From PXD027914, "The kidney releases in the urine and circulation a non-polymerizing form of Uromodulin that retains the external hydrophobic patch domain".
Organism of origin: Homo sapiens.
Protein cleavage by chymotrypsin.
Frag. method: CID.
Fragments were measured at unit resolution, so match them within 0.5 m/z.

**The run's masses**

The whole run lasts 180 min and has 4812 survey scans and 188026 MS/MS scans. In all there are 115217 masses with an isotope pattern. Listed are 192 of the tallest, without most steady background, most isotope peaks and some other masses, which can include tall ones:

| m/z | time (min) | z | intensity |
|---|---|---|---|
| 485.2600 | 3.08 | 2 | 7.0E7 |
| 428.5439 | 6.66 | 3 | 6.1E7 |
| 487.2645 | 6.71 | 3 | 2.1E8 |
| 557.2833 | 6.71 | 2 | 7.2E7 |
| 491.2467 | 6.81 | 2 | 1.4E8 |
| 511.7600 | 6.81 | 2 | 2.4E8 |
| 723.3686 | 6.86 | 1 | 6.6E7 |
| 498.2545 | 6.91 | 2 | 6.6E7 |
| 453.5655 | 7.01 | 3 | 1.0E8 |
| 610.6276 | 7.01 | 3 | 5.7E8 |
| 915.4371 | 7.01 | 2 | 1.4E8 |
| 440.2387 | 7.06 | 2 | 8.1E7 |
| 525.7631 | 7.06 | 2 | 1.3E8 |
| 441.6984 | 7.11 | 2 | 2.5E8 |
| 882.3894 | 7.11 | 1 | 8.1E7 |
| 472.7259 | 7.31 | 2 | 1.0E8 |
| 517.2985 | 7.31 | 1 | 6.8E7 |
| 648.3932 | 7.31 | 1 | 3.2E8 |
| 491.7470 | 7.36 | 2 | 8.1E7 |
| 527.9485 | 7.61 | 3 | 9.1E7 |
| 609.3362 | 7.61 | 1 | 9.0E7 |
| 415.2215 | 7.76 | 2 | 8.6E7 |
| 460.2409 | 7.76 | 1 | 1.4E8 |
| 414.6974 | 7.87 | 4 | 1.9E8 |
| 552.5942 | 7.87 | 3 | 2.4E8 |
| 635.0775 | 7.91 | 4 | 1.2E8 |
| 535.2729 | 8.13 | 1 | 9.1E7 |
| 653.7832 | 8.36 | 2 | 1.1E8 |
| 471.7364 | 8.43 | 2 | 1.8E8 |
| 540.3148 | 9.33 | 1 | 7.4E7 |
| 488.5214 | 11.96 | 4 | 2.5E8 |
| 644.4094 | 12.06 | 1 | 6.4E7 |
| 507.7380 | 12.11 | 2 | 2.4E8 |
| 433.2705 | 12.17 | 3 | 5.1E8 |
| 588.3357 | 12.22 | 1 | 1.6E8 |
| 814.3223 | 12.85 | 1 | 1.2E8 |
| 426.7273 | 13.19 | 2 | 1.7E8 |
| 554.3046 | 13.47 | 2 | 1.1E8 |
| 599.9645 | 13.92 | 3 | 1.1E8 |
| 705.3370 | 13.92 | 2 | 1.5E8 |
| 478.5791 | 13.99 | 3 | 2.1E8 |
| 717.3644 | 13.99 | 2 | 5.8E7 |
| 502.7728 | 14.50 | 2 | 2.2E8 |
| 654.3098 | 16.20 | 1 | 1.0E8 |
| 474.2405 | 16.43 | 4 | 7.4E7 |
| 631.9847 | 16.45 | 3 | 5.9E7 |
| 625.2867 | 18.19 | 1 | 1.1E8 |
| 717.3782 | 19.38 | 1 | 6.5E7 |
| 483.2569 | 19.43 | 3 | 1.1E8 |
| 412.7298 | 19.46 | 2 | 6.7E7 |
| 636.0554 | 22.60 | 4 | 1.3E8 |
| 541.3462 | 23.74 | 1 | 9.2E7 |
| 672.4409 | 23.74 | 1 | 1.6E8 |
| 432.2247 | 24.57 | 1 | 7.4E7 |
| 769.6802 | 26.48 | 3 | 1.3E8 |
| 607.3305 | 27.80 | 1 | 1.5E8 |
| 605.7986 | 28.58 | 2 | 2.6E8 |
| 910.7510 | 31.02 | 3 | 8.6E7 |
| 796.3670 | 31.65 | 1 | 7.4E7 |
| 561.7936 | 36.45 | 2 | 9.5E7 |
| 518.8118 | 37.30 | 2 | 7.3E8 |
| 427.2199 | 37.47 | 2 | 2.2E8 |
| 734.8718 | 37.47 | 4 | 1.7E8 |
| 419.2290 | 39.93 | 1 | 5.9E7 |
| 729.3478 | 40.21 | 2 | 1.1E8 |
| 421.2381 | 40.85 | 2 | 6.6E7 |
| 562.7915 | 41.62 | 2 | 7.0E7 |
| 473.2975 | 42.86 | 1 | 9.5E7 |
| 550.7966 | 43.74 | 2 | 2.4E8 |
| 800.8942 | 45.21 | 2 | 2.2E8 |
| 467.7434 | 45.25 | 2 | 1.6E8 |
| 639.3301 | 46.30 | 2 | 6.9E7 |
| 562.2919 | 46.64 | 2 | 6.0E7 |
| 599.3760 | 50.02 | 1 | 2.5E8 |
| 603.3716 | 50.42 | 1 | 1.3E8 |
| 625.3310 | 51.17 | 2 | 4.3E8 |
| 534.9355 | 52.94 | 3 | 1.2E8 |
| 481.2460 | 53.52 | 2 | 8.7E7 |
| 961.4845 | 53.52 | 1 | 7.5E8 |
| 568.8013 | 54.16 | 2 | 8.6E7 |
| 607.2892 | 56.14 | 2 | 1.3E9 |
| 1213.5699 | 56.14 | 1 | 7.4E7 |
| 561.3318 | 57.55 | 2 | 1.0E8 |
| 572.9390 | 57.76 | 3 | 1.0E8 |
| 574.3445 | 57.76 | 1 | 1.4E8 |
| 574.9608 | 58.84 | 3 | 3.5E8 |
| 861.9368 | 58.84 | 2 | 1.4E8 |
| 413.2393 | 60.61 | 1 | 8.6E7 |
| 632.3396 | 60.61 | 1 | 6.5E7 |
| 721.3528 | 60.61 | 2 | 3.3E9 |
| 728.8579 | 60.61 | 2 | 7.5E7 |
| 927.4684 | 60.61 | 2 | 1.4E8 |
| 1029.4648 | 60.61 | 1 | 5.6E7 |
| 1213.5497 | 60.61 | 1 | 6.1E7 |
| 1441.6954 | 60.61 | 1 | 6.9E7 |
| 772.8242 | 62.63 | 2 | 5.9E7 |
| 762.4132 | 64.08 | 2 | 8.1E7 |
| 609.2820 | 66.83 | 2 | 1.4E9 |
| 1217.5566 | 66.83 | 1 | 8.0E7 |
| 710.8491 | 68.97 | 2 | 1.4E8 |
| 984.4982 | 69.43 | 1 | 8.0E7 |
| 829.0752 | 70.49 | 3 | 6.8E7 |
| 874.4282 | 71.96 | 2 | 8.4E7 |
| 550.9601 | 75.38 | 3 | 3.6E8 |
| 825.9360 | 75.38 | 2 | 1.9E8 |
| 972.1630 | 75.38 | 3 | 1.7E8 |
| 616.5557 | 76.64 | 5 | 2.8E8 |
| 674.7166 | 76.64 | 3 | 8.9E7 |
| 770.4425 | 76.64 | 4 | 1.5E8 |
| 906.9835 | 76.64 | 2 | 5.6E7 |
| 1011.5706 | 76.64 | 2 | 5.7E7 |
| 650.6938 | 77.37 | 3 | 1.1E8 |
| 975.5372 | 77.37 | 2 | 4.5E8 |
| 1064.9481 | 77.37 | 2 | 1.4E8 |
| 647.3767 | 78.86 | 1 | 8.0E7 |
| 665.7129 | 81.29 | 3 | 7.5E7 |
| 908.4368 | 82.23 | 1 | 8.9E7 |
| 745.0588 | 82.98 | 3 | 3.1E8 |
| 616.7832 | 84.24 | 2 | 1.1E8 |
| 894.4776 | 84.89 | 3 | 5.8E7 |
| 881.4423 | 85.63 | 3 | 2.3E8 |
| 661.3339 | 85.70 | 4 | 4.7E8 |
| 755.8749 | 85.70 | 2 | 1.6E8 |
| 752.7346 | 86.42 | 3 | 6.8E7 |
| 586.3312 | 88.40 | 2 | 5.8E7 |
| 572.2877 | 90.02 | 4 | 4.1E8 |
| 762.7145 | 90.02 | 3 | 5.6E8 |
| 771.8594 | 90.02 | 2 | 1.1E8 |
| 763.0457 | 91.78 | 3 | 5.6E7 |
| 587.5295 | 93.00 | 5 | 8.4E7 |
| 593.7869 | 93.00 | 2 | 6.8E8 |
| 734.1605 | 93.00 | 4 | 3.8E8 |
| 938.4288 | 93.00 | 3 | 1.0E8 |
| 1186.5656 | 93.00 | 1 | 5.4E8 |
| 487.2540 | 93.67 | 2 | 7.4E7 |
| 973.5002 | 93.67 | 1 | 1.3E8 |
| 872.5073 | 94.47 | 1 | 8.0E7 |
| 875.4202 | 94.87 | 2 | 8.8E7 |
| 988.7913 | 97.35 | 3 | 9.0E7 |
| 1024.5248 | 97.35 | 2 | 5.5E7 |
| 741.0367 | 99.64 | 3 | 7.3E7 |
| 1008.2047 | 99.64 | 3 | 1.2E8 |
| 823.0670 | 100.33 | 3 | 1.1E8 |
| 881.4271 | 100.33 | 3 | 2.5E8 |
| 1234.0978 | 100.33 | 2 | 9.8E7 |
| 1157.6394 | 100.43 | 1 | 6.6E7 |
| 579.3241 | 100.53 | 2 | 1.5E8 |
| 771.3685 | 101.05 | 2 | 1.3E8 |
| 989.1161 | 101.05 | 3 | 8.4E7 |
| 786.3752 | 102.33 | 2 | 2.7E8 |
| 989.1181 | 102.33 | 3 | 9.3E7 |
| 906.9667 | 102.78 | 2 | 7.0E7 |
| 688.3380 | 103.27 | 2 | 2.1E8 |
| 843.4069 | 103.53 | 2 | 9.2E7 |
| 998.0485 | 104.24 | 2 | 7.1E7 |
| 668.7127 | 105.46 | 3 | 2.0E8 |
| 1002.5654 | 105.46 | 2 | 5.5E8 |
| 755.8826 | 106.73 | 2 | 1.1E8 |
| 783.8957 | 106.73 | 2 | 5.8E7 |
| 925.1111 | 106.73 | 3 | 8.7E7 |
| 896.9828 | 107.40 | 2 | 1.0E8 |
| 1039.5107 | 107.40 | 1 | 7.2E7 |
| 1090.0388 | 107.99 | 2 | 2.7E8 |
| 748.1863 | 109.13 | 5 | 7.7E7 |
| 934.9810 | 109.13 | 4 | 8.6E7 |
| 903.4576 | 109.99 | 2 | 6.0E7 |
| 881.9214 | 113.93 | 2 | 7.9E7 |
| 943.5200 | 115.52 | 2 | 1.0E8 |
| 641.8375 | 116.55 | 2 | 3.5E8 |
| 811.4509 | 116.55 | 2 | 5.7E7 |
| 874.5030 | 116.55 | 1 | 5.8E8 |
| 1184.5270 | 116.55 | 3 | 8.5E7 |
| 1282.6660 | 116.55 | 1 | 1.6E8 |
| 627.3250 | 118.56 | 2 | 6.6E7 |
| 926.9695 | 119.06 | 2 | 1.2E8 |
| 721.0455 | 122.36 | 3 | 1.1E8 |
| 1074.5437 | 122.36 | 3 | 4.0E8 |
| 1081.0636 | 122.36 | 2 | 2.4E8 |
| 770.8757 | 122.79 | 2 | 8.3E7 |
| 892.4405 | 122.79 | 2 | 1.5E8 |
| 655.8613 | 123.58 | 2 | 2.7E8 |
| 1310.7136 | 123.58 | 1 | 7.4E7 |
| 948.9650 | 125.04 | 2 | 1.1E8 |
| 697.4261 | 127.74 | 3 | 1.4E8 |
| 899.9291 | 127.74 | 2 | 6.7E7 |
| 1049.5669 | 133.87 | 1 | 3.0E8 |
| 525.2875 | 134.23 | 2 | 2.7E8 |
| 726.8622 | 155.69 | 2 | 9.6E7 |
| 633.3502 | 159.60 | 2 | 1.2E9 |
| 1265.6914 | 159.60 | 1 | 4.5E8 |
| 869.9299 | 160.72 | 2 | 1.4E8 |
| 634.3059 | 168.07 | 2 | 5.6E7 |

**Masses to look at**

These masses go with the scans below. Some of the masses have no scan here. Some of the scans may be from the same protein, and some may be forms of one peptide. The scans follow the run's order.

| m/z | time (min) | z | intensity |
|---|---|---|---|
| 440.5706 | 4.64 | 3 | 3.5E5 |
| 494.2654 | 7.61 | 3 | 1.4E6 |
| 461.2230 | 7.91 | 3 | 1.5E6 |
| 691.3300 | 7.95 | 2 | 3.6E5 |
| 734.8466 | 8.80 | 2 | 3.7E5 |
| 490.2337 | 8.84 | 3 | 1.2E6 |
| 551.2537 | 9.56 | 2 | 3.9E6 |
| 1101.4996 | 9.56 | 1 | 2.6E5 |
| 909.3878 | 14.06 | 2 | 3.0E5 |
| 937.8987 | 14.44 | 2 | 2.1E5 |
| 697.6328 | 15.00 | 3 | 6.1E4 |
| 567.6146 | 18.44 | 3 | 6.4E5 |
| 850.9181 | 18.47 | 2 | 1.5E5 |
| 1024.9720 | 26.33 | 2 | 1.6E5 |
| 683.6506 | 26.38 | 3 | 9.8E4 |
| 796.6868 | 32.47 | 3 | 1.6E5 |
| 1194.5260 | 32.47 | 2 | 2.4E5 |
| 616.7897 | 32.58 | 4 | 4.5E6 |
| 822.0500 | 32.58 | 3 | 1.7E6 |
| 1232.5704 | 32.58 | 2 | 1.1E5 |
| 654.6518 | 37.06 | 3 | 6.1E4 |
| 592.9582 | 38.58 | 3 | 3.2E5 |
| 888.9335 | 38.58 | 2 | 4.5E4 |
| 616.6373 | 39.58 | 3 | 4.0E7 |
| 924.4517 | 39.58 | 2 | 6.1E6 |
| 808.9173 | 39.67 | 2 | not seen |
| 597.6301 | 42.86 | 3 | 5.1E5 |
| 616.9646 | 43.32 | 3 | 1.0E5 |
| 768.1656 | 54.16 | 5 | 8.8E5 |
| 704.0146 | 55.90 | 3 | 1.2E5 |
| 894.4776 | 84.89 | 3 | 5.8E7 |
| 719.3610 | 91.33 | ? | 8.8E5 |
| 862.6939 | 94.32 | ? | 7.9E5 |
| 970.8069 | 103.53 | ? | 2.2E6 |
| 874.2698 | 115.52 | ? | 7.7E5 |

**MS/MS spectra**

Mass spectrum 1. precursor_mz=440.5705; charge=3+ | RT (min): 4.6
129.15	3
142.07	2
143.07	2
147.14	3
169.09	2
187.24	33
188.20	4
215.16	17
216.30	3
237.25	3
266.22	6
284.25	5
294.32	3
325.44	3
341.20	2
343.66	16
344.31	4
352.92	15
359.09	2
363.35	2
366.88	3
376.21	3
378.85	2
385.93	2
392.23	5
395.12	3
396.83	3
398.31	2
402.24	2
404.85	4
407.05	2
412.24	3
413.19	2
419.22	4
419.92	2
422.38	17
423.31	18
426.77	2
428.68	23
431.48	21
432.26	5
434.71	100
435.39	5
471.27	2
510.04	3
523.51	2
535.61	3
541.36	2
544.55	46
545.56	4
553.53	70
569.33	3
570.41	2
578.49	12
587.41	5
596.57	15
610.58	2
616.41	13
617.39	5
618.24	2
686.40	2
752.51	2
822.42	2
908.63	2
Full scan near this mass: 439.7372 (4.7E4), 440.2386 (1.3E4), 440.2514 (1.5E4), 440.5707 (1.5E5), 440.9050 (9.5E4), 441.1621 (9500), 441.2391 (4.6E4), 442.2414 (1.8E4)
Annotation:
147.14 y_1+
352.92 y_5++
553.53 y_9++
215.16 b_2+
616.41 b_6+
587.41 b_10++
129.15 y_1-H2O+
266.22 y_2-H2O+
343.66 y_5-H2O++
544.55 y_9-H2O++
578.49 b_10-H2O++
187.24 a_2+
434.71 precursor-H2O+++
617.39 b_6+ isotope
ID: TLSKADYEKHK - 99%
From: Immunoglobulin kappa light chain (P0DOX7) (or a close relative)

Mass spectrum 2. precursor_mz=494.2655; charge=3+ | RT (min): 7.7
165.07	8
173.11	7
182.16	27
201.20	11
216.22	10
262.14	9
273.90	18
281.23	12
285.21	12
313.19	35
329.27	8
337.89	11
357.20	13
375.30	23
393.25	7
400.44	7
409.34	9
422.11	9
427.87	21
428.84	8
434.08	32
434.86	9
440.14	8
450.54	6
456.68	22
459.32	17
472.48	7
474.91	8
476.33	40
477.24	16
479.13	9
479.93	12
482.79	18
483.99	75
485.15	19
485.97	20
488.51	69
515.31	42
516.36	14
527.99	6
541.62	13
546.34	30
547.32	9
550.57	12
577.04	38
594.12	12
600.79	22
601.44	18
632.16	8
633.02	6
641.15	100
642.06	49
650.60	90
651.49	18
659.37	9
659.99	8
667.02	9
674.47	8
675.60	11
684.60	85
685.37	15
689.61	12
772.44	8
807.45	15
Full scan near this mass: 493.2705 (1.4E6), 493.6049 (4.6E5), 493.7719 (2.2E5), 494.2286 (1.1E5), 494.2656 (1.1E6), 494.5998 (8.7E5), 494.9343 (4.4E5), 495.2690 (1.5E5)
Annotation:
182.16 y_1+
281.23 y_2+
409.34 y_3+
546.34 y_4+
273.90 y_4++
674.47 y_5+
337.89 y_5++
483.99 y_7++
541.62 y_8++
577.04 y_9++
641.15 y_10++
684.60 y_11++
201.20 b_2+
329.27 b_3+
400.44 b_4+
515.31 b_5+
807.45 b_7+
600.79 b_10++
650.60 b_11++
434.08 b_11+++
393.25 y_6-H2O++
474.91 y_7-H2O++
527.99 b_9-H2O++
173.11 a_2+
488.51 precursor-H2O+++
516.36 b_5+ isotope
547.32 y_4+ isotope
ID: LSKADYEKHKVY - 99%
From: Immunoglobulin kappa light chain (P0DOX7) (or a close relative)

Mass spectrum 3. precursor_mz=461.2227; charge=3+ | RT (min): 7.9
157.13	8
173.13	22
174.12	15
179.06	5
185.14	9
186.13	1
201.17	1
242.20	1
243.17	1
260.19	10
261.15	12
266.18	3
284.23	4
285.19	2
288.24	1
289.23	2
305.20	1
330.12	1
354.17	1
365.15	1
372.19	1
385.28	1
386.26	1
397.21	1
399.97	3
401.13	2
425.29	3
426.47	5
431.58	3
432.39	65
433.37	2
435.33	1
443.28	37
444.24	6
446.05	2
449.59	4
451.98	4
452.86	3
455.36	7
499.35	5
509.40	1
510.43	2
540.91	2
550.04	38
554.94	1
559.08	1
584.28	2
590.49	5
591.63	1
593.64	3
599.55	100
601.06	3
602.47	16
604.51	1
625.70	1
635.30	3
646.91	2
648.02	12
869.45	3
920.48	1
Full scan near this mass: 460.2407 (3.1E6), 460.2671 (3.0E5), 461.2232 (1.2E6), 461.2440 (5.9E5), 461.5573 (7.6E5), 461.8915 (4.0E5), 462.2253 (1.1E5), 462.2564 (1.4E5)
Annotation:
179.06 y_1+
261.15 y_4++
635.30 y_5+
869.45 y_7+
499.35 y_8++
550.04 y_9++
599.55 y_10++
399.97 y_10+++
648.02 y_11++
432.39 y_11+++
185.14 b_2+
284.23 b_3+
431.58 b_8++
602.47 b_11++
590.49 y_10-H2O++
266.18 b_3-H2O+
157.13 a_2+
455.36 precursor-H2O+++
ID: SPVTKSFNRGEC[+57.0215] - 99%
From: Immunoglobulin kappa light chain (P0DOX7) (or a close relative)

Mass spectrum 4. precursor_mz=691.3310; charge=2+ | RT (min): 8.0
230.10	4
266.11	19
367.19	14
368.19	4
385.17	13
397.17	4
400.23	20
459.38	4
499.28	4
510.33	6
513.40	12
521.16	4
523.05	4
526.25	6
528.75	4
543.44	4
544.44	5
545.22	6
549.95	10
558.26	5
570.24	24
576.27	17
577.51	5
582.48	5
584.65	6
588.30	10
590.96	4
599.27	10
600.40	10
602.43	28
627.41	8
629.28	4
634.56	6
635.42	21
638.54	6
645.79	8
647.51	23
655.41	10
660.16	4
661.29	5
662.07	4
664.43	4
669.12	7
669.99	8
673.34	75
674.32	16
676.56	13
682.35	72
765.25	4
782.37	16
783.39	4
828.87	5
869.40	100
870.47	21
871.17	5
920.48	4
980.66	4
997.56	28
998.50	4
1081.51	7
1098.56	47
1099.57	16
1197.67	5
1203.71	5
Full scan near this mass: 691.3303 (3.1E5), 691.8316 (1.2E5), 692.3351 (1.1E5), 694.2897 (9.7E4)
The same neutral mass as scan 3, at another charge and at about the same time. Shared peaks include that scan's b_11++, y_5+, y_7+, y_8++, y_9++ and y_10++.
Annotation:
521.16 y_4+
635.42 y_5+
782.37 y_6+
869.40 y_7+
997.56 y_8+
499.28 y_8++
1098.56 y_9+
549.95 y_9++
1197.67 y_10+
599.27 y_10++
385.17 b_4+
513.40 b_5+
600.40 b_6+
1203.71 b_11+
602.43 b_11++
1081.51 y_9-NH3+
266.11 b_3-H2O+
367.19 b_4-H2O+
582.48 b_6-H2O+
682.35 precursor-H2O++
783.39 y_6+ isotope
870.47 y_7+ isotope
998.50 y_8+ isotope
1099.57 y_9+ isotope
ID: SPVTKSFNRGEC[+57.0215] - 99%
From: Immunoglobulin kappa light chain (P0DOX7) (or a close relative)

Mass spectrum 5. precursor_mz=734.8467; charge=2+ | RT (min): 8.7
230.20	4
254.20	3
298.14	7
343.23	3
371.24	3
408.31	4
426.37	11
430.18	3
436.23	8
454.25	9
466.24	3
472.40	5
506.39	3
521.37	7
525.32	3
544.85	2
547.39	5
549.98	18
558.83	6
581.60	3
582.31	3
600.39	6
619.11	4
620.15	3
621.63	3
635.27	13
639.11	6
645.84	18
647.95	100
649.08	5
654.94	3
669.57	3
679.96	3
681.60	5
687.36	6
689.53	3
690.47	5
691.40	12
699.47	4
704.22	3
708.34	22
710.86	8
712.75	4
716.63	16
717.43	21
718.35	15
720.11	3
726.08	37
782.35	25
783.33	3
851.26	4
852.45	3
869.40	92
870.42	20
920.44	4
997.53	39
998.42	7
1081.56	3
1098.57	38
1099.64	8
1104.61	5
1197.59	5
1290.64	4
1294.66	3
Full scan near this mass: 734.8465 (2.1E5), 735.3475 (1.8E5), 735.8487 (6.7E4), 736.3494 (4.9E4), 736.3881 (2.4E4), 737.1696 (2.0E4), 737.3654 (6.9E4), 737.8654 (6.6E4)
Relative to scan 4, the neutral mass is about 87.03 Da heavier. The peaks in common include scan 4's y_4+, y_5+, y_6+, y_7+, y_8+, y_9+, y_9++ and y_10+. Moved by the same mass, divided by the ion's charge: scan 4's b_4+ to 472.40 (b_5+ here), b_5+ to 600.39 (b_6+ here), b_6+ to 687.36 (b_7+ here), b_11+ to 1290.64 (b_12+ here), b_11++ to 645.84 (b_12++ here).
Annotation:
521.37 y_4+
635.27 y_5+
782.35 y_6+
869.40 y_7+
997.53 y_8+
1098.57 y_9+
549.98 y_9++
1197.59 y_10+
1294.66 y_11+
647.95 y_11++
691.40 y_12++
371.24 b_4+
472.40 b_5+
600.39 b_6+
687.36 b_7+
1104.61 b_10+
1290.64 b_12+
645.84 b_12++
426.37 y_7-H2O++
1081.56 y_9-NH3+
254.20 b_3-H2O+
454.25 b_5-H2O+
582.31 b_6-H2O+
343.23 a_4+
726.08 precursor-H2O++
783.33 y_6+ isotope
870.42 y_7+ isotope
998.42 y_8+ isotope
1099.64 y_9+ isotope
ID: SSPVTKSFNRGEC[+57.0215] - 99%
From: Immunoglobulin kappa light chain (P0DOX7) (or a close relative)

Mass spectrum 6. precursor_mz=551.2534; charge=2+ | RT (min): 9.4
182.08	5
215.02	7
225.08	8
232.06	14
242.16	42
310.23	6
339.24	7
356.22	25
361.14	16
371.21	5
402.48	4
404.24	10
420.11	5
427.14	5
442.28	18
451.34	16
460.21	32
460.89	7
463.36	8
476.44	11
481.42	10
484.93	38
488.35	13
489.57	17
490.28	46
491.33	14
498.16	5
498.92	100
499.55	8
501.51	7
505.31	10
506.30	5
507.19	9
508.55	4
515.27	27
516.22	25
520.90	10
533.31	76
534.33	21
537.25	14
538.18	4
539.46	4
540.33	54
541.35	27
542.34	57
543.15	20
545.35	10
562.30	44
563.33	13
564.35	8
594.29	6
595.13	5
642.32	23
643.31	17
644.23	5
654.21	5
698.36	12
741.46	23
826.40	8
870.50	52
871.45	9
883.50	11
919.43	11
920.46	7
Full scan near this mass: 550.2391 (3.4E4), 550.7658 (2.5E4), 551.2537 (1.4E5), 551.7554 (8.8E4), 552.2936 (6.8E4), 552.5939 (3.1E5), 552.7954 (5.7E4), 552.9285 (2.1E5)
Annotation:
404.24 y_4+
541.35 y_5+
642.32 y_6+
741.46 y_7+
371.21 y_7++
870.50 y_8+
232.06 b_2+
361.14 b_3+
460.21 b_4+
698.36 b_6+
826.40 b_7+
883.50 b_8+
498.92 b_9++
442.28 b_4-H2O+ or b_8++
542.34 precursor-H2O++
871.45 y_8+ isotope
ID: AC[+57.0215]EVTHQGLS - 99%
From: Immunoglobulin kappa light chain (P0DOX7) (or a close relative)

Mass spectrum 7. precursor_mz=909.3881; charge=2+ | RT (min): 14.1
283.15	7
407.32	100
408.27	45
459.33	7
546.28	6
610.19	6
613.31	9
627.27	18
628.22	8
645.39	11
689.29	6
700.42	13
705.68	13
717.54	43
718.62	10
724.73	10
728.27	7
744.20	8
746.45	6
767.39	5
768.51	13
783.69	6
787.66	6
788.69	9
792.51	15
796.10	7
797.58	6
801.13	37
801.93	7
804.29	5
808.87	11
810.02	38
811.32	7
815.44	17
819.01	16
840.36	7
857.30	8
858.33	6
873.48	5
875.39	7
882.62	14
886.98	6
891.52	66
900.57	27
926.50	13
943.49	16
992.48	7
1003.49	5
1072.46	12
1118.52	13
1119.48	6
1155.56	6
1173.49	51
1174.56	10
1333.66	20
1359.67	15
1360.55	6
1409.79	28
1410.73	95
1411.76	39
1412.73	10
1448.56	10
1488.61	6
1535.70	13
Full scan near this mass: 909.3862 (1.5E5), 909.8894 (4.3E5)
Annotation:
283.15 y_2+
613.31 y_5+
700.42 y_6+
815.44 y_7+
943.49 y_8+
1072.46 y_9+
1173.49 y_10+
1359.67 y_12+
1488.61 y_13+
808.87 y_14++
459.33 b_4+
546.28 b_5+
645.39 b_6+
746.45 b_7+
875.39 b_8+
1003.49 b_9+
1118.52 b_10+
1333.66 b_12+
1448.56 b_13+
1535.70 b_14+
768.51 b_14++
819.01 b_15++
926.50 y_8-NH3+
1155.56 y_10-H2O+
627.27 b_6-H2O+
728.27 b_7-H2O+
857.30 b_8-H2O+
810.02 b_15-H2O++
900.57 precursor-H2O++
628.22 b_6-H2O+ isotope
1119.48 b_10+ isotope
1174.56 y_10+ isotope
1360.55 y_12+ isotope
ID: NSQESVTEQDSKDSTY - 99%
From: Immunoglobulin kappa light chain (P0DOX7) (or a close relative)

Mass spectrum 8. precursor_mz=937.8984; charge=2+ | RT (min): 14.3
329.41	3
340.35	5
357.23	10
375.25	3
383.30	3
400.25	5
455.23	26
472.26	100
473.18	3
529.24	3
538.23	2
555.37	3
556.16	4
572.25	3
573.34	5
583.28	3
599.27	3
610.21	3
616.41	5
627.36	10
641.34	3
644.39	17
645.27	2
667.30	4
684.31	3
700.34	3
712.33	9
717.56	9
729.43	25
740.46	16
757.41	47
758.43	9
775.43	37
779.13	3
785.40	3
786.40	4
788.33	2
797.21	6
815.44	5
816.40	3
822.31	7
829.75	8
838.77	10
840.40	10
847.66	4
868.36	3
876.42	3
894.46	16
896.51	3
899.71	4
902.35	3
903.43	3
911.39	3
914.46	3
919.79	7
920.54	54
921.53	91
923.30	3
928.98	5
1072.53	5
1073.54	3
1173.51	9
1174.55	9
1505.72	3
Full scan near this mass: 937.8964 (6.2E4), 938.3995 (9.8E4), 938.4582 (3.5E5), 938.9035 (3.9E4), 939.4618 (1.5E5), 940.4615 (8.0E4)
Relative to scan 7, the neutral mass is about 57.02 Da heavier. Recurring here: scan 7's y_6+, y_7+, y_9+ and y_10+. Moved by the same mass: that scan's b_13+ to 1505.72 (b_14+ here).
Annotation:
700.34 y_6+
815.44 y_7+
472.26 y_8++
1072.53 y_9+
1173.51 y_10+
1505.72 b_14+
684.31 b_7-H2O+
785.40 b_8-H2O+
786.40 b_8-NH3+
914.46 b_9-H2O+
928.98 precursor-H2O++
816.40 y_7+ isotope
1073.54 y_9+ isotope
ID: GNSQESVTEQDSKDSTY - 99%
From: Immunoglobulin kappa light chain (P0DOX7) (or a close relative)

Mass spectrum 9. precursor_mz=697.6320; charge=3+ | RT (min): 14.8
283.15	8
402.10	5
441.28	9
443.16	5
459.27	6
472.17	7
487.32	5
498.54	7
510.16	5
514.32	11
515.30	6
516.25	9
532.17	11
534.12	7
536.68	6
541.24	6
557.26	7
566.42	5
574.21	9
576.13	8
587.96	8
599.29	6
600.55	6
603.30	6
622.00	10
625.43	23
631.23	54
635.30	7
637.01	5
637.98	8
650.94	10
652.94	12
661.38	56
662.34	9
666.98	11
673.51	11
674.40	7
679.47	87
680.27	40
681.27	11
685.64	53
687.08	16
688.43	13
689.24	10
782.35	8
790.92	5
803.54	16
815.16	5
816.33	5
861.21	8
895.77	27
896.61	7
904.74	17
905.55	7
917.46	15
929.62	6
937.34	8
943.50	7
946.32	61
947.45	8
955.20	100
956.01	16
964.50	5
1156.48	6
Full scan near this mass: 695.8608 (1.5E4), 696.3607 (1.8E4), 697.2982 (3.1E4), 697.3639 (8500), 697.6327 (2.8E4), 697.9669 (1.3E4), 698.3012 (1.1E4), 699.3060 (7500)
Annotation:
283.15 y_2+
815.16 y_7+
943.50 y_8+
472.17 y_8++
536.68 y_9++
637.01 y_11++
917.46 b_9+
459.27 b_9++
803.54 b_15++
861.21 b_16++
904.74 b_17++
955.20 b_18++
1156.48 y_10-NH3+
687.08 b_13-H2O++
574.21 b_11++ or a_6+
946.32 b_18-H2O++ or b_18-NH3++
ID: QSGNSQESVTEQDSKDSTY picked at isotope +1 - 98%
From: Immunoglobulin kappa light chain (P0DOX7) (or a close relative)

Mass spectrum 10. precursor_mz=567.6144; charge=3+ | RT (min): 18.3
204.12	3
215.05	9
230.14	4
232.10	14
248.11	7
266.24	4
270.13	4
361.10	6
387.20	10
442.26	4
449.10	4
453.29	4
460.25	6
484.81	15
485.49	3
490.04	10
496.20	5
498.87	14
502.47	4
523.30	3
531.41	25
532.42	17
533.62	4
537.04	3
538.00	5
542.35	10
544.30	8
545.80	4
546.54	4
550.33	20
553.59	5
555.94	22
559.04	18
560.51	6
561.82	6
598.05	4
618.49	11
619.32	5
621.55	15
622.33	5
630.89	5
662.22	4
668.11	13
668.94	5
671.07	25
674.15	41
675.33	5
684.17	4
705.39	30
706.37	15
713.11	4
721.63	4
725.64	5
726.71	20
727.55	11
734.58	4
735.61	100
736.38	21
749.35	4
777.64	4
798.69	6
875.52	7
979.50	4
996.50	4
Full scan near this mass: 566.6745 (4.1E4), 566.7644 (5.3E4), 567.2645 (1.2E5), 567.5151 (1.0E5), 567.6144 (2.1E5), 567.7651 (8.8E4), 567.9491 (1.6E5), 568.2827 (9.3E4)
Against scan 6, the neutral mass is about 599.33 Da heavier. The peaks in common include scan 6's b_2+, b_3+, b_4+ and b_9++. Moved by the same mass, divided by the ion's charge: scan 6's y_7++ to 671.07 (y_13++ here).
Annotation:
531.41 y_5+
618.49 y_6+
705.39 y_7+
875.52 y_9+
502.47 y_10++
621.55 y_12++
671.07 y_13++
735.61 y_14++
232.10 b_2+
361.10 b_3+
460.25 b_4+
996.50 b_9+
498.87 b_9++
542.35 b_10++
734.58 b_14++
798.69 b_15++
204.12 a_2+
544.30 y_15+++ or b_5-NH3+
619.32 y_6+ isotope
706.37 y_7+ isotope
ID: AC[+57.0215]EVTHQGLSSPVTKS - 99%
From: Immunoglobulin kappa light chain (P0DOX7) (or a close relative)

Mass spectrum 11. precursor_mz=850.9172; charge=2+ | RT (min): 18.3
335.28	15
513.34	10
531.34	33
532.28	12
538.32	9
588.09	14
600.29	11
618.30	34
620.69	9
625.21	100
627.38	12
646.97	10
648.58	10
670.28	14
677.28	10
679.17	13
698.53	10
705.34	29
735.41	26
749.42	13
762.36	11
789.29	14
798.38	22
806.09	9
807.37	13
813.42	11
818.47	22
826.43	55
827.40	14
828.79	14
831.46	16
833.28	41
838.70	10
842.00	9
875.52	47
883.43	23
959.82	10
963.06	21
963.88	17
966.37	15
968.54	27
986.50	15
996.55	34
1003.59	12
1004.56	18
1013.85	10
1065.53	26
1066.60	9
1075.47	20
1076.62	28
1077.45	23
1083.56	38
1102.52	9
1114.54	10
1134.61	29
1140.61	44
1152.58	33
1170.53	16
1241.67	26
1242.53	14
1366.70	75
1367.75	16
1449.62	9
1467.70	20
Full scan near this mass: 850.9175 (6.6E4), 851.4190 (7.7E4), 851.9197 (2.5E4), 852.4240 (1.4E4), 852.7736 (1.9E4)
Same neutral mass as scan 10, in a different charge state and at about the same time. Recurring here: that scan's b_9+, y_5+, y_6+, y_7+, y_9+ and y_14++.
Annotation:
335.28 y_3+
531.34 y_5+
618.30 y_6+
705.34 y_7+
818.47 y_8+
875.52 y_9+
1003.59 y_10+
1140.61 y_11+
1241.67 y_12+
735.41 y_14++
826.43 b_7+
883.43 b_8+
996.55 b_9+
1083.56 b_10+
1170.53 b_11+
1366.70 b_13+
1467.70 b_14+
513.34 y_5-H2O+
986.50 y_10-NH3+
1065.53 b_10-H2O+
1152.58 b_11-H2O+
1449.62 b_14-H2O+
670.28 a_6+
798.38 a_7+
842.00 precursor-H2O++
532.28 y_5+ isotope
827.40 b_7+ isotope
1066.60 b_10-H2O+ isotope
1242.53 y_12+ isotope
1367.75 b_13+ isotope
ID: AC[+57.0215]EVTHQGLSSPVTKS - 99%
From: Immunoglobulin kappa light chain (P0DOX7) (or a close relative)

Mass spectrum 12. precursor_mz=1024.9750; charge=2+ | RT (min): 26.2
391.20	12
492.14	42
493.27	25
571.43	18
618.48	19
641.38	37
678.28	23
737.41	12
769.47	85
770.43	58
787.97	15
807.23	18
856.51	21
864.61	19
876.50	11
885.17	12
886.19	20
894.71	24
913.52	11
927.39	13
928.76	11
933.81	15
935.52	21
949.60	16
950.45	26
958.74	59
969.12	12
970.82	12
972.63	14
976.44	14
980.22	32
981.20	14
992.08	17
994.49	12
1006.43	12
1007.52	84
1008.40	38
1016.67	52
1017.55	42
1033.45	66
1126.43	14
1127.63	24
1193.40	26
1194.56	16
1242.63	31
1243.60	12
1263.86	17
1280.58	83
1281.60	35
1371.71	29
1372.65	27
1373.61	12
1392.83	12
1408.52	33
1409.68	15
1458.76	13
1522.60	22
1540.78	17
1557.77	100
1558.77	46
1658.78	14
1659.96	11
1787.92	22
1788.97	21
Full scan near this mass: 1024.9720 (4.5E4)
Annotation:
391.20 y_3+
492.14 y_4+
678.28 y_6+
807.23 y_7+
935.52 y_8+
1193.40 y_11+
1280.58 y_12+
1408.52 y_13+
641.38 b_6+
769.47 b_7+
856.51 b_8+
913.52 b_9+
1242.63 b_12+
1371.71 b_13+
1458.76 b_14+
1557.77 b_15+
1658.78 b_16+
1787.92 b_17+
958.74 b_18++
1540.78 b_15-NH3+
1194.56 y_11+ isotope
1243.60 b_12+ isotope
1281.60 y_12+ isotope
1372.65 b_13+ isotope
1409.68 y_13+ isotope
1558.77 b_15+ isotope
1659.96 b_16+ isotope
1788.97 b_17+ isotope
ID: KVDNALQSGNSQESVTEQD - 99%
From: Immunoglobulin kappa light chain (P0DOX7) (or a close relative)

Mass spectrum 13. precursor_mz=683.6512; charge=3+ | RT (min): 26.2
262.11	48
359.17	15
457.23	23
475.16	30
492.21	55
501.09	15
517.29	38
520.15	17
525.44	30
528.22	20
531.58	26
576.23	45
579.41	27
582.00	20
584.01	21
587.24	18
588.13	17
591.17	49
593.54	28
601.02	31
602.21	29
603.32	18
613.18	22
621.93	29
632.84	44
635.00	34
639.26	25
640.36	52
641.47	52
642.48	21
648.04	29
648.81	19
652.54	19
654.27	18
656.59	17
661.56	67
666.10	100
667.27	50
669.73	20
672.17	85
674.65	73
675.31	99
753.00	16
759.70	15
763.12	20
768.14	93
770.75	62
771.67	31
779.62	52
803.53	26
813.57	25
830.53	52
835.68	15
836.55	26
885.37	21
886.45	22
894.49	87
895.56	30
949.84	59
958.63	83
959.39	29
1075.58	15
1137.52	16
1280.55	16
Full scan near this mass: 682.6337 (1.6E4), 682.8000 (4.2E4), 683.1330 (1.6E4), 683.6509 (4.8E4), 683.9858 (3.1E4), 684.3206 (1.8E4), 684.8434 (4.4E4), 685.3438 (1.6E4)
The same neutral mass as scan 12, in a different charge state and at about the same time. The peaks in common include scan 12's b_18++, y_4+ and y_12+.
Annotation:
262.11 y_2+
492.21 y_4+
591.17 y_5+
1280.55 y_12+
528.22 b_5+
621.93 b_12++
779.62 b_15++
894.49 b_17++
958.63 b_18++
457.23 b_4+ or b_9++
ID: KVDNALQSGNSQESVTEQD - 99%
From: Immunoglobulin kappa light chain (P0DOX7) (or a close relative)

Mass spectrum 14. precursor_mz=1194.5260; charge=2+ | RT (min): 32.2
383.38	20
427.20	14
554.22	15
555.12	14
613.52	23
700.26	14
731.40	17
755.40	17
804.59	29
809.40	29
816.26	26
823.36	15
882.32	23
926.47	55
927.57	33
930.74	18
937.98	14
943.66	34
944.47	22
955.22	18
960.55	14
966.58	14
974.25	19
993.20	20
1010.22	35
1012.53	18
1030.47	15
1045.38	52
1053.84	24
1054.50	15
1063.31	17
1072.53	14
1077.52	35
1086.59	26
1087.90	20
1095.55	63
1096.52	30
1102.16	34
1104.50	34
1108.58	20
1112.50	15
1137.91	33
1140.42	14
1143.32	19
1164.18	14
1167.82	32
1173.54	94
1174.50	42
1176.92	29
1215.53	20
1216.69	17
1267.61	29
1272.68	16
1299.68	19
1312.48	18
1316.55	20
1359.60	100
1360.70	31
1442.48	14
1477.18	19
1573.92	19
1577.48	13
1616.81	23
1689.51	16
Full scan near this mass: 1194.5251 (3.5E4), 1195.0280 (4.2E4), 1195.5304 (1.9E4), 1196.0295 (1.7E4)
Compared with scan 8, the neutral mass is about 513.26 Da heavier. The peaks in common include that scan's y_6+, y_9+ and y_10+.
Annotation:
613.52 y_5+
700.26 y_6+
943.66 y_8+
1072.53 y_9+
1173.54 y_10+
1272.68 y_11+
1359.60 y_12+
1616.81 y_14+
937.98 y_17++
1045.38 y_19++
1102.16 y_20++
1137.91 y_21++
427.20 b_4+
1215.53 b_12+
1316.55 b_13+
1573.92 b_15+
1010.22 b_19++
926.47 y_8-NH3+
1054.50 y_9-H2O+
554.22 b_6-NH3+
755.40 b_8-NH3+
882.32 b_9-H2O+
1012.53 b_10-NH3+
1299.68 b_13-NH3+
927.57 y_8-NH3+ isotope
944.47 y_8+ isotope
1174.50 y_10+ isotope
1216.69 b_12+ isotope
1360.70 y_12+ isotope
ID: NALQSGNSQESVTEQDSKDSTY - 99%
From: Immunoglobulin kappa light chain (P0DOX7) (or a close relative)

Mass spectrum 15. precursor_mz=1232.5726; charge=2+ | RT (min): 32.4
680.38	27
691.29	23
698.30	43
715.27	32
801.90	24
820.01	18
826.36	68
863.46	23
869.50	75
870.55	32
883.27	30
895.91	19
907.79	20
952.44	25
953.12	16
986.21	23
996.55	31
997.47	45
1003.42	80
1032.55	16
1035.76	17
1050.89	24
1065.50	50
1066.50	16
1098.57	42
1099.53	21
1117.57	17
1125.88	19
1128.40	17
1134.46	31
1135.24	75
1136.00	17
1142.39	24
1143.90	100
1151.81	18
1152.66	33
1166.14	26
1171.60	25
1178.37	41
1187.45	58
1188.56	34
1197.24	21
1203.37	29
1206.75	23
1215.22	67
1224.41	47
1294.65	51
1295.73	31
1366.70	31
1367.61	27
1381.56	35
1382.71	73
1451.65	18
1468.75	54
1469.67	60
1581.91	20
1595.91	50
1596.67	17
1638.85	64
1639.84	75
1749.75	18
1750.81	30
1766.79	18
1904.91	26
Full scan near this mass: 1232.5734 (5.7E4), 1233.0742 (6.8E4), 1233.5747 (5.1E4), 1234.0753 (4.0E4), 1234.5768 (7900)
Relative to scan 10, the neutral mass is about 763.31 Da heavier. The peaks in common include that scan's b_9+. Moved by the same mass: that scan's y_5+ to 1294.65 (y_11+ here), y_6+ to 1381.56 (y_12+ here), y_7+ to 1468.75 (y_13+ here), y_9+ to 1638.85 (y_15+ here).
Annotation:
869.50 y_7+
997.47 y_8+
1098.57 y_9+
1294.65 y_11+
1381.56 y_12+
691.29 y_12++
1468.75 y_13+
1581.91 y_14+
1638.85 y_15+
820.01 y_15++
1766.79 y_16+
952.44 y_17++
1197.24 y_21++
698.30 b_6+
826.36 b_7+
883.27 b_8+
996.55 b_9+
1366.70 b_13+
1595.91 b_15+
1451.65 y_13-NH3+
680.38 b_6-H2O+
1065.50 b_10-H2O+
870.55 y_7+ isotope
1099.53 y_9+ isotope
1295.73 y_11+ isotope
1367.61 b_13+ isotope
1469.67 y_13+ isotope
1639.84 y_15+ isotope
ID: AC[+57.0215]EVTHQGLSSPVTKSFNRGEC[+57.0215] - 99%
From: Immunoglobulin kappa light chain (P0DOX7) (or a close relative)

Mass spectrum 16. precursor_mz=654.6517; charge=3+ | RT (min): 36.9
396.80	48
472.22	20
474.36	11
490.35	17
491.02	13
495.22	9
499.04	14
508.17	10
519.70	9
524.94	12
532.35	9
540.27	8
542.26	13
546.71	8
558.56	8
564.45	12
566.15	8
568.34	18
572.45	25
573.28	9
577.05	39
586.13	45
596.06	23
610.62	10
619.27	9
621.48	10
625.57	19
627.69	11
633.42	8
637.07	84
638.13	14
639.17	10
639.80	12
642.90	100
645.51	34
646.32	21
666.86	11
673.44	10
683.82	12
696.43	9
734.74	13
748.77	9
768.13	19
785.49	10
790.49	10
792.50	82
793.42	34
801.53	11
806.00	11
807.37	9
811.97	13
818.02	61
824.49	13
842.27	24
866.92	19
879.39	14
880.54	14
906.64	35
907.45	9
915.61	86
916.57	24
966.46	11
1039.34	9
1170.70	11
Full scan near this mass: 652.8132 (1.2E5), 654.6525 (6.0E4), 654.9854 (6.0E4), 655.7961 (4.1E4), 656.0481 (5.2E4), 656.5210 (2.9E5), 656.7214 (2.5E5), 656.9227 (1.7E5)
Against scan 10, this peptide measures about 261.11 Da heavier. The peaks in common include scan 10's b_9++ and b_10++. Moved by the same mass, divided by the ion's charge: scan 10's y_5+ to 792.50 (y_7+ here), y_6+ to 879.39 (y_8+ here), y_7+ to 966.46 (y_9+ here), y_13++ to 801.53 (y_15++ here).
Annotation:
495.22 y_4+
596.06 y_5+
792.50 y_7+
396.80 y_7++
879.39 y_8+
966.46 y_9+
540.27 y_10++
801.53 y_15++
499.04 b_9++
542.26 b_10++
586.13 b_11++
683.82 b_13++
915.61 b_17++
906.64 b_17-H2O++
793.42 y_7+ isotope
ID: AC[+57.0215]EVTHQGLSSPVTKSFN - 99%
From: Immunoglobulin kappa light chain (P0DOX7) (or a close relative)

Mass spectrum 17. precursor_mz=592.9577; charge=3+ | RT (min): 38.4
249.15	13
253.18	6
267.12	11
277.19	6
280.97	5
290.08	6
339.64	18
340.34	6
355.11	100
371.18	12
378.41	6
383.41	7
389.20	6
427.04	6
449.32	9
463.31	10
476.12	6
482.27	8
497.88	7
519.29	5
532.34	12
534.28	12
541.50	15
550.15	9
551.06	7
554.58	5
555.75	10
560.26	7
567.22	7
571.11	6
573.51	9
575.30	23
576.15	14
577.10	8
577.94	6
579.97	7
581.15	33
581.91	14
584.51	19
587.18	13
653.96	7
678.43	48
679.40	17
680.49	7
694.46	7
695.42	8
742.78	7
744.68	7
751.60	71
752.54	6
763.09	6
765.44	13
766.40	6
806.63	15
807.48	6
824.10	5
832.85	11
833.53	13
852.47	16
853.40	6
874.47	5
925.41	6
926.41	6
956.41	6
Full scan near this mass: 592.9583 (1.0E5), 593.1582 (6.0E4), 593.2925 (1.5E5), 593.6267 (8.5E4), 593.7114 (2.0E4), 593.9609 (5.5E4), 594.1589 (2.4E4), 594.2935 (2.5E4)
Annotation:
253.18 y_2+
482.27 y_4+
581.15 y_5+
678.43 y_6+
339.64 y_6++
765.44 y_7+
852.47 y_8+
290.08 b_2+
389.20 b_3+
925.41 b_8+
463.31 b_8++
550.15 b_10++
763.09 b_14++
806.63 b_15++
371.18 b_3-H2O+
541.50 b_10-H2O++
587.18 precursor-H2O+++
679.40 y_6+ isotope
766.40 y_7+ isotope
853.40 y_8+ isotope
ID: C[+57.0215]EVTHQGLSSPVTKSF - 99%
From: Immunoglobulin kappa light chain (P0DOX7) (or a close relative)

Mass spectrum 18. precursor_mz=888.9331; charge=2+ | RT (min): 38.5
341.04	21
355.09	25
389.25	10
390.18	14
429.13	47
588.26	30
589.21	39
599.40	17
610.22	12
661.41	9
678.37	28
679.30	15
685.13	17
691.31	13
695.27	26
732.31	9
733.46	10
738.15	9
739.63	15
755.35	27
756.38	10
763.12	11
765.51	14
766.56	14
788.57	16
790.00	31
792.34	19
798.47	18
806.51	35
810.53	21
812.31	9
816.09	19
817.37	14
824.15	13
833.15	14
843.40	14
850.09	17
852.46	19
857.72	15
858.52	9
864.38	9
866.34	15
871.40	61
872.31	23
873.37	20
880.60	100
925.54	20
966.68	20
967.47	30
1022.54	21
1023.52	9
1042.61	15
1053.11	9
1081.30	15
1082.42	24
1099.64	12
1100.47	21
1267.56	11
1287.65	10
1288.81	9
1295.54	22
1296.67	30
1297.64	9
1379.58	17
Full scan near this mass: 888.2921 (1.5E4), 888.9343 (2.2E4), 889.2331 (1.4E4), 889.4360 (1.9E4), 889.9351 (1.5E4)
Same neutral mass as scan 17, at another charge and at about the same time. Shared peaks include that scan's b_3+, b_8+, b_15++, y_6+, y_7+ and y_8+.
Annotation:
678.37 y_6+
765.51 y_7+
852.46 y_8+
1022.54 y_10+
1287.65 y_12+
389.25 b_3+
755.35 b_6+
812.31 b_7+
925.54 b_8+
1295.54 b_12+
806.51 b_15++
1082.42 b_10-NH3+
1379.58 b_13-NH3+
679.30 y_6+ isotope
756.38 b_6+ isotope
1023.52 y_10+ isotope
1288.81 y_12+ isotope
ID: C[+57.0215]EVTHQGLSSPVTKSF - 99%
From: Immunoglobulin kappa light chain (P0DOX7) (or a close relative)

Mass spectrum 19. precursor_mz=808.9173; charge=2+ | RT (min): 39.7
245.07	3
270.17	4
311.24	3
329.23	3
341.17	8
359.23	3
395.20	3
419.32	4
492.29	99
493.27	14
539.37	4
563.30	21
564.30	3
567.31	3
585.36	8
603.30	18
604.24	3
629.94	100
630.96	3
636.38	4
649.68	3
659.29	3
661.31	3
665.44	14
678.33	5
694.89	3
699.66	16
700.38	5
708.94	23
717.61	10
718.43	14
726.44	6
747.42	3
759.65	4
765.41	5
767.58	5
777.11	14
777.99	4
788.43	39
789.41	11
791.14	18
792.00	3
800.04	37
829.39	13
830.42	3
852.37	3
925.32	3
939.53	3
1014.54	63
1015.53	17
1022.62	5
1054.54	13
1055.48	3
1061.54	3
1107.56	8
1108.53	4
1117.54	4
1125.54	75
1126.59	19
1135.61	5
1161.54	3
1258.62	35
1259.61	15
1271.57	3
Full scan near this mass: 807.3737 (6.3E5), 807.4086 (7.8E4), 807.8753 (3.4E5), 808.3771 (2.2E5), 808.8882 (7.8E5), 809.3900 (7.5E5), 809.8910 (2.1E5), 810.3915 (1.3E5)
Relative to scan 18, the neutral mass is about 160.03 Da lighter. Shared peaks include that scan's y_6+ and y_10+. Moved by the same mass: scan 18's b_12+ to 1135.61 (b_11+ here).
Annotation:
678.33 y_6+
1022.62 y_10+
694.89 y_13++
939.53 b_9+
1135.61 b_11+
563.30 y_5-H2O+
661.31 y_6-NH3+
1117.54 b_11-H2O+
567.31 a_5+
1107.56 a_11+
800.04 precursor-H2O++
ID: EVTHQGLSSPVTKSF - 80%; else something unlisted - 20%
From: Immunoglobulin kappa light chain (P0DOX7) (or a close relative), if the peptide is right

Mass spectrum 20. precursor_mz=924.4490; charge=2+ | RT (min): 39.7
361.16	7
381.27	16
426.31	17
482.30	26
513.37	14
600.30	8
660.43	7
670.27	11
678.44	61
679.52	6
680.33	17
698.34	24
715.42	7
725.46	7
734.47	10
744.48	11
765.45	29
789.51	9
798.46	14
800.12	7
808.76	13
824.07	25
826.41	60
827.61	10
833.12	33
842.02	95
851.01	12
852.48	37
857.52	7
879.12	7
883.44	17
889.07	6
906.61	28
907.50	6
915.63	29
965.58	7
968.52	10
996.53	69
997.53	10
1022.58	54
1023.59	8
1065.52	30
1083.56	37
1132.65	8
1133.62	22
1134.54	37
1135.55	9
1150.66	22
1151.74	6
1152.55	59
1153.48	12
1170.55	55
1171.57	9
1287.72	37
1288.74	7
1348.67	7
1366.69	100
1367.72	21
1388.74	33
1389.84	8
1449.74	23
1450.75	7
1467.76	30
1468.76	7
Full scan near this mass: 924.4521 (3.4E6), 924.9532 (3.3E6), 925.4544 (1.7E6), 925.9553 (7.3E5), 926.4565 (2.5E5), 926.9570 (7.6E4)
Compared with scan 18, the neutral mass is about 71.03 Da heavier. The peaks in common include scan 18's y_6+, y_7+, y_8+, y_10+ and y_12+. Shifted by that mass, divided by the ion's charge: scan 18's b_6+ to 826.41 (b_7+ here), b_7+ to 883.44 (b_8+ here), b_8+ to 996.53 (b_9+ here), b_12+ to 1366.69 (b_13+ here), b_15++ to 842.02 (b_16++ here).
Annotation:
381.27 y_3+
482.30 y_4+
678.44 y_6+
765.45 y_7+
852.48 y_8+
965.58 y_9+
1022.58 y_10+
1150.66 y_11+
1287.72 y_12+
1388.74 y_13+
744.48 y_14++
889.07 y_16++
361.16 b_3+
698.34 b_6+
826.41 b_7+
883.44 b_8+
996.53 b_9+
1083.56 b_10+
1170.55 b_11+
1366.69 b_13+
1467.76 b_14+
734.47 b_14++
842.02 b_16++
660.43 y_6-H2O+
1132.65 y_11-H2O+
1133.62 y_11-NH3+
800.12 y_15-H2O++
680.33 b_6-H2O+
1065.52 b_10-H2O+
1152.55 b_11-H2O+
1348.67 b_13-H2O+
1449.74 b_14-H2O+
670.27 a_6+
968.52 a_9+
798.46 a_7+ or b_15++
915.63 precursor-H2O++
679.52 y_6+ isotope
997.53 b_9+ isotope
1023.59 y_10+ isotope
1151.74 y_11+ isotope
1153.48 b_11-H2O+ isotope
1171.57 b_11+ isotope
1288.74 y_12+ isotope
1367.72 b_13+ isotope
1389.84 y_13+ isotope
1468.76 b_14+ isotope
ID: AC[+57.0215]EVTHQGLSSPVTKSF - 99%
From: Immunoglobulin kappa light chain (P0DOX7) (or a close relative)

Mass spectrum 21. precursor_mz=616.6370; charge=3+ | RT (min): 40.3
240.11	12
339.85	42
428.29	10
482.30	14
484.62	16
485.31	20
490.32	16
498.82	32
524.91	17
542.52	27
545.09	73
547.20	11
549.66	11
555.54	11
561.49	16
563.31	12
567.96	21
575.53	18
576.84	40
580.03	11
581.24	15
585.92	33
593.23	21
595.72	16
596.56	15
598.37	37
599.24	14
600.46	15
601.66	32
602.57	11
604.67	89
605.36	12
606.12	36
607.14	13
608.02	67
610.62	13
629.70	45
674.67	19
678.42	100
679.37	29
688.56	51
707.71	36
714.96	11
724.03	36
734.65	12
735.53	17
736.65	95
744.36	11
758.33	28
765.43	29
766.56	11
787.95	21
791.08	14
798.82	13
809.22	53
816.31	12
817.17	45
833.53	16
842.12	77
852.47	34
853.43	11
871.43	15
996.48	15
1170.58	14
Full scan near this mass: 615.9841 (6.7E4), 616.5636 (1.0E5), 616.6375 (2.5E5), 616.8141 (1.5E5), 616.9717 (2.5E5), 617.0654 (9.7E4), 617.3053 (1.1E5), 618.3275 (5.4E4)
Same neutral mass as scan 20, at another charge. The peaks in common include that scan's b_11+, b_14++, b_16++, y_4+, y_6+, y_7+, y_8+ and y_14++.
Annotation:
482.30 y_4+
581.24 y_5+
678.42 y_6+
339.85 y_6++
765.43 y_7+
852.47 y_8+
744.36 y_14++
809.22 y_15++
593.23 y_16+++
996.48 b_9+
498.82 b_9++
542.52 b_10++
1170.58 b_11+
585.92 b_11++
734.65 b_14++
798.82 b_15++
842.12 b_16++
563.31 y_5-H2O+
576.84 b_11-H2O++
679.37 y_6+ isotope
766.56 y_7+ isotope
853.43 y_8+ isotope
ID: AC[+57.0215]EVTHQGLSSPVTKSF - 99%
From: Immunoglobulin kappa light chain (P0DOX7) (or a close relative)

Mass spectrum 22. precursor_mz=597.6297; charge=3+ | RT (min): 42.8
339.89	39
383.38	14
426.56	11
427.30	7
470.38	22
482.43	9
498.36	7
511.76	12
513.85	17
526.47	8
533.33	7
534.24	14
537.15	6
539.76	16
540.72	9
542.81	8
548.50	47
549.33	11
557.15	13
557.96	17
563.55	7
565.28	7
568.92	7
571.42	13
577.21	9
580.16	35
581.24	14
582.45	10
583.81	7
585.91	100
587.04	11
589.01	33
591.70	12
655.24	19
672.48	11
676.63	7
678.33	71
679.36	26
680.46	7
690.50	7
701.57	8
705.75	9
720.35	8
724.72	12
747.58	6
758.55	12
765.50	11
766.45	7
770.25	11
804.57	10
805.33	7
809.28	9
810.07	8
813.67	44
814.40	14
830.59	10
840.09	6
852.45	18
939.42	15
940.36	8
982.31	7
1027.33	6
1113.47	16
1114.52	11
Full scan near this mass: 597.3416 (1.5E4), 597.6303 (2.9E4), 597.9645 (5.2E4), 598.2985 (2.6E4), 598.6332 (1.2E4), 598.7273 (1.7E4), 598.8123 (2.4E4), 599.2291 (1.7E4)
Against scan 20, this peptide measures about 57.02 Da lighter. The peaks in common include scan 20's y_6+, y_7+ and y_8+. Moved by the same mass, divided by the ion's charge: that scan's b_9+ to 939.42, b_11+ to 1113.47, b_14++ to 705.75, b_16++ to 813.67.
Annotation:
678.33 y_6+
339.89 y_6++
765.50 y_7+
383.38 y_7++
852.45 y_8+
426.56 y_8++
511.76 y_10++
939.42 b_9+
470.38 b_9++
1113.47 b_11+
557.15 b_11++
655.24 b_13++
705.75 b_14++
813.67 b_16++
548.50 b_11-H2O++
804.57 b_16-H2O++
513.85 b_10++ or b_15+++
809.28 y_15++ or b_8-NH3+
591.70 precursor-H2O+++
679.36 y_6+ isotope
940.36 b_9+ isotope
1114.52 b_11+ isotope
ID: ACEVTHQGLSSPVTKSF - 99%
From: Immunoglobulin kappa light chain (P0DOX7) (or a close relative)

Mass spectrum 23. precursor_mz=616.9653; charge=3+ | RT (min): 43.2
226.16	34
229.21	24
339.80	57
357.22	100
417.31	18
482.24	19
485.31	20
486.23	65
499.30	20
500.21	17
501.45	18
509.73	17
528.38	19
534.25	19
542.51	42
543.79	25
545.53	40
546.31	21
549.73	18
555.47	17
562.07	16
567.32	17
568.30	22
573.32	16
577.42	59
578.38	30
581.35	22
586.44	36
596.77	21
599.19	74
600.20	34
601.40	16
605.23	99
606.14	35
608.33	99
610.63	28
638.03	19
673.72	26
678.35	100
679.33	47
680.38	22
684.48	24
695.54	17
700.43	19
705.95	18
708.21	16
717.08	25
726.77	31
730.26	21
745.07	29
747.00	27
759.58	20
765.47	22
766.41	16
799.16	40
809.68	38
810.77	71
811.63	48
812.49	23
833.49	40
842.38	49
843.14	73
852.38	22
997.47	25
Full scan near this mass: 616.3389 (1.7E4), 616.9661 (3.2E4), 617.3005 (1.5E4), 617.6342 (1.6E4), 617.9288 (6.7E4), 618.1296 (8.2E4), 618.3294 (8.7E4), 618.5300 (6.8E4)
Compared with scan 21, this peptide measures about 0.98 Da heavier. Shared peaks include scan 21's b_16++, y_4+, y_5+, y_6+, y_6++, y_7+, y_8+ and y_15++.
Annotation:
482.24 y_4+
581.35 y_5+
678.35 y_6+
339.80 y_6++
765.47 y_7+
852.38 y_8+
695.54 y_13++
745.07 y_14++
809.68 y_15++
997.47 b_9+
499.30 b_9++
586.44 b_11++
684.48 b_13++
799.16 b_15++
842.38 b_16++
679.33 y_6+ isotope
ID: AC[+57.0215]EVTHQ[+0.9840]GLSSPVTKSF - 90%
From: Immunoglobulin kappa light chain (P0DOX7) (or a close relative)

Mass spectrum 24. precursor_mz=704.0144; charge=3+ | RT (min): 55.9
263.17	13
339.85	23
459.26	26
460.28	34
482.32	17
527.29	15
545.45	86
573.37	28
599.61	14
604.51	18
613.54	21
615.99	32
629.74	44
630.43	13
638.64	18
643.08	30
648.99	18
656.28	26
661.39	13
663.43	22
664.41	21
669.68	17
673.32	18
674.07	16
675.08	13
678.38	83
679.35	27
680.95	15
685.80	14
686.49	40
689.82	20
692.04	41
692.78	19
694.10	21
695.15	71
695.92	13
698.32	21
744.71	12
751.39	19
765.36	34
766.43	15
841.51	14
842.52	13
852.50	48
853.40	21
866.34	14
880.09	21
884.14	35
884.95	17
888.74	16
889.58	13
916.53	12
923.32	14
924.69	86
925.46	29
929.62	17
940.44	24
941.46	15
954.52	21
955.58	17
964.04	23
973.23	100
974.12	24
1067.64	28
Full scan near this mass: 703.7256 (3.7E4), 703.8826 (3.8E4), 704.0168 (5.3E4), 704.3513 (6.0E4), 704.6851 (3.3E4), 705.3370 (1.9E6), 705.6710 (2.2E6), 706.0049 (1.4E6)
Relative to scan 21, the neutral mass is about 262.13 Da heavier. Recurring here: scan 21's y_4+, y_6+, y_6++, y_8+ and y_14++. Moved by the same mass, divided by the ion's charge: scan 21's b_9++ to 629.74 (b_11++ here), b_10++ to 673.32 (b_12++ here), b_15++ to 929.62 (b_17++ here), b_16++ to 973.23 (b_18++ here).
Annotation:
482.32 y_4+
678.38 y_6+
339.85 y_6++
852.50 y_8+
695.15 y_13++
744.71 y_14++
924.69 y_17++
263.17 b_2+
573.37 b_10++
629.74 b_11++
673.32 b_12++
929.62 b_17++
973.23 b_18++
661.39 y_6-NH3+
765.36 y_7+ or b_14++
698.32 precursor-H2O+++
679.35 y_6+ isotope
853.40 y_8+ isotope
ID: VYAC[+57.0215]EVTHQGLSSPVTKSF - 99%
From: Immunoglobulin kappa light chain (P0DOX7) (or a close relative)

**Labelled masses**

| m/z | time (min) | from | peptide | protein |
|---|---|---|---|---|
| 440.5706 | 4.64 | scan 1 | TLSKADYEKHK | Immunoglobulin kappa light chain (P0DOX7) (or a close relative) |
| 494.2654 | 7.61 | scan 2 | LSKADYEKHKVY | Immunoglobulin kappa light chain (P0DOX7) (or a close relative) |
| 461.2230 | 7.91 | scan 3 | SPVTKSFNRGEC[+57.0215] | Immunoglobulin kappa light chain (P0DOX7) (or a close relative) |
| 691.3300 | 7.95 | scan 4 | SPVTKSFNRGEC[+57.0215] | Immunoglobulin kappa light chain (P0DOX7) (or a close relative) |
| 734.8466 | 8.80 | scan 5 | SSPVTKSFNRGEC[+57.0215] | Immunoglobulin kappa light chain (P0DOX7) (or a close relative) |
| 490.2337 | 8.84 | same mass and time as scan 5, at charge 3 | SSPVTKSFNRGEC[+57.0215] | Immunoglobulin kappa light chain (P0DOX7) (or a close relative) |
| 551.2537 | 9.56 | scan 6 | AC[+57.0215]EVTHQGLS | Immunoglobulin kappa light chain (P0DOX7) (or a close relative) |
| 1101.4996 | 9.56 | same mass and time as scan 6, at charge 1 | AC[+57.0215]EVTHQGLS | Immunoglobulin kappa light chain (P0DOX7) (or a close relative) |
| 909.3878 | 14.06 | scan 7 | NSQESVTEQDSKDSTY | Immunoglobulin kappa light chain (P0DOX7) (or a close relative) |
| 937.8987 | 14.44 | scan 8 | GNSQESVTEQDSKDSTY | Immunoglobulin kappa light chain (P0DOX7) (or a close relative) |
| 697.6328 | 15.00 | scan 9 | QSGNSQESVTEQDSKDSTY picked at isotope +1 | Immunoglobulin kappa light chain (P0DOX7) (or a close relative) |
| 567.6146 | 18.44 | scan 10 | AC[+57.0215]EVTHQGLSSPVTKS | Immunoglobulin kappa light chain (P0DOX7) (or a close relative) |
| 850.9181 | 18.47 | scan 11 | AC[+57.0215]EVTHQGLSSPVTKS | Immunoglobulin kappa light chain (P0DOX7) (or a close relative) |
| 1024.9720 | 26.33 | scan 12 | KVDNALQSGNSQESVTEQD | Immunoglobulin kappa light chain (P0DOX7) (or a close relative) |
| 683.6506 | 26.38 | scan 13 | KVDNALQSGNSQESVTEQD | Immunoglobulin kappa light chain (P0DOX7) (or a close relative) |
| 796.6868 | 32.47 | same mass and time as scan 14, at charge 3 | NALQSGNSQESVTEQDSKDSTY | Immunoglobulin kappa light chain (P0DOX7) (or a close relative) |
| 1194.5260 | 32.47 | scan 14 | NALQSGNSQESVTEQDSKDSTY | Immunoglobulin kappa light chain (P0DOX7) (or a close relative) |
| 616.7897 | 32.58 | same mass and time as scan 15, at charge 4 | AC[+57.0215]EVTHQGLSSPVTKSFNRGEC[+57.0215] | Immunoglobulin kappa light chain (P0DOX7) (or a close relative) |
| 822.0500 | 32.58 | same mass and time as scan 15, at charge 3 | AC[+57.0215]EVTHQGLSSPVTKSFNRGEC[+57.0215] | Immunoglobulin kappa light chain (P0DOX7) (or a close relative) |
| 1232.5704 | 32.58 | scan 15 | AC[+57.0215]EVTHQGLSSPVTKSFNRGEC[+57.0215] | Immunoglobulin kappa light chain (P0DOX7) (or a close relative) |
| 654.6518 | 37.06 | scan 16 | AC[+57.0215]EVTHQGLSSPVTKSFN | Immunoglobulin kappa light chain (P0DOX7) (or a close relative) |
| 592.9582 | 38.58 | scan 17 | C[+57.0215]EVTHQGLSSPVTKSF | Immunoglobulin kappa light chain (P0DOX7) (or a close relative) |
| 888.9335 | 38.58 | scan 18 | C[+57.0215]EVTHQGLSSPVTKSF | Immunoglobulin kappa light chain (P0DOX7) (or a close relative) |
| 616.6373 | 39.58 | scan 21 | AC[+57.0215]EVTHQGLSSPVTKSF | Immunoglobulin kappa light chain (P0DOX7) (or a close relative) |
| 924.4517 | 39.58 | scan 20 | AC[+57.0215]EVTHQGLSSPVTKSF | Immunoglobulin kappa light chain (P0DOX7) (or a close relative) |
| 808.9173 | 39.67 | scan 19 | EVTHQGLSSPVTKSF (uncertain) | Immunoglobulin kappa light chain (P0DOX7) (or a close relative), if the peptide is right |
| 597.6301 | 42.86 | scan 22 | ACEVTHQGLSSPVTKSF | Immunoglobulin kappa light chain (P0DOX7) (or a close relative) |
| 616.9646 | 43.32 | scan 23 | AC[+57.0215]EVTHQ[+0.9840]GLSSPVTKSF | Immunoglobulin kappa light chain (P0DOX7) (or a close relative) |
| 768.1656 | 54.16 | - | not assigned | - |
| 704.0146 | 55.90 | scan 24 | VYAC[+57.0215]EVTHQGLSSPVTKSF | Immunoglobulin kappa light chain (P0DOX7) (or a close relative) |
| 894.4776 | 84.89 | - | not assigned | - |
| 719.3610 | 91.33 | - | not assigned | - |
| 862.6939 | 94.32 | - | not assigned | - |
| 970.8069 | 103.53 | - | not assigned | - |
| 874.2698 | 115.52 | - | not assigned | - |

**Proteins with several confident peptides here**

- Scans 1, 2, 3, 4, 5, 6, 7, 8, 9, 10, 11, 12, 13, 14, 15, 16, 17, 18, 20, 21, 22, 23 and 24: 16 peptides of Immunoglobulin kappa light chain (P0DOX7). These scans cover residues 149-173 and 180-214 of its 214 residues. Each could also come from a close relative. Scan 19 may belong here too.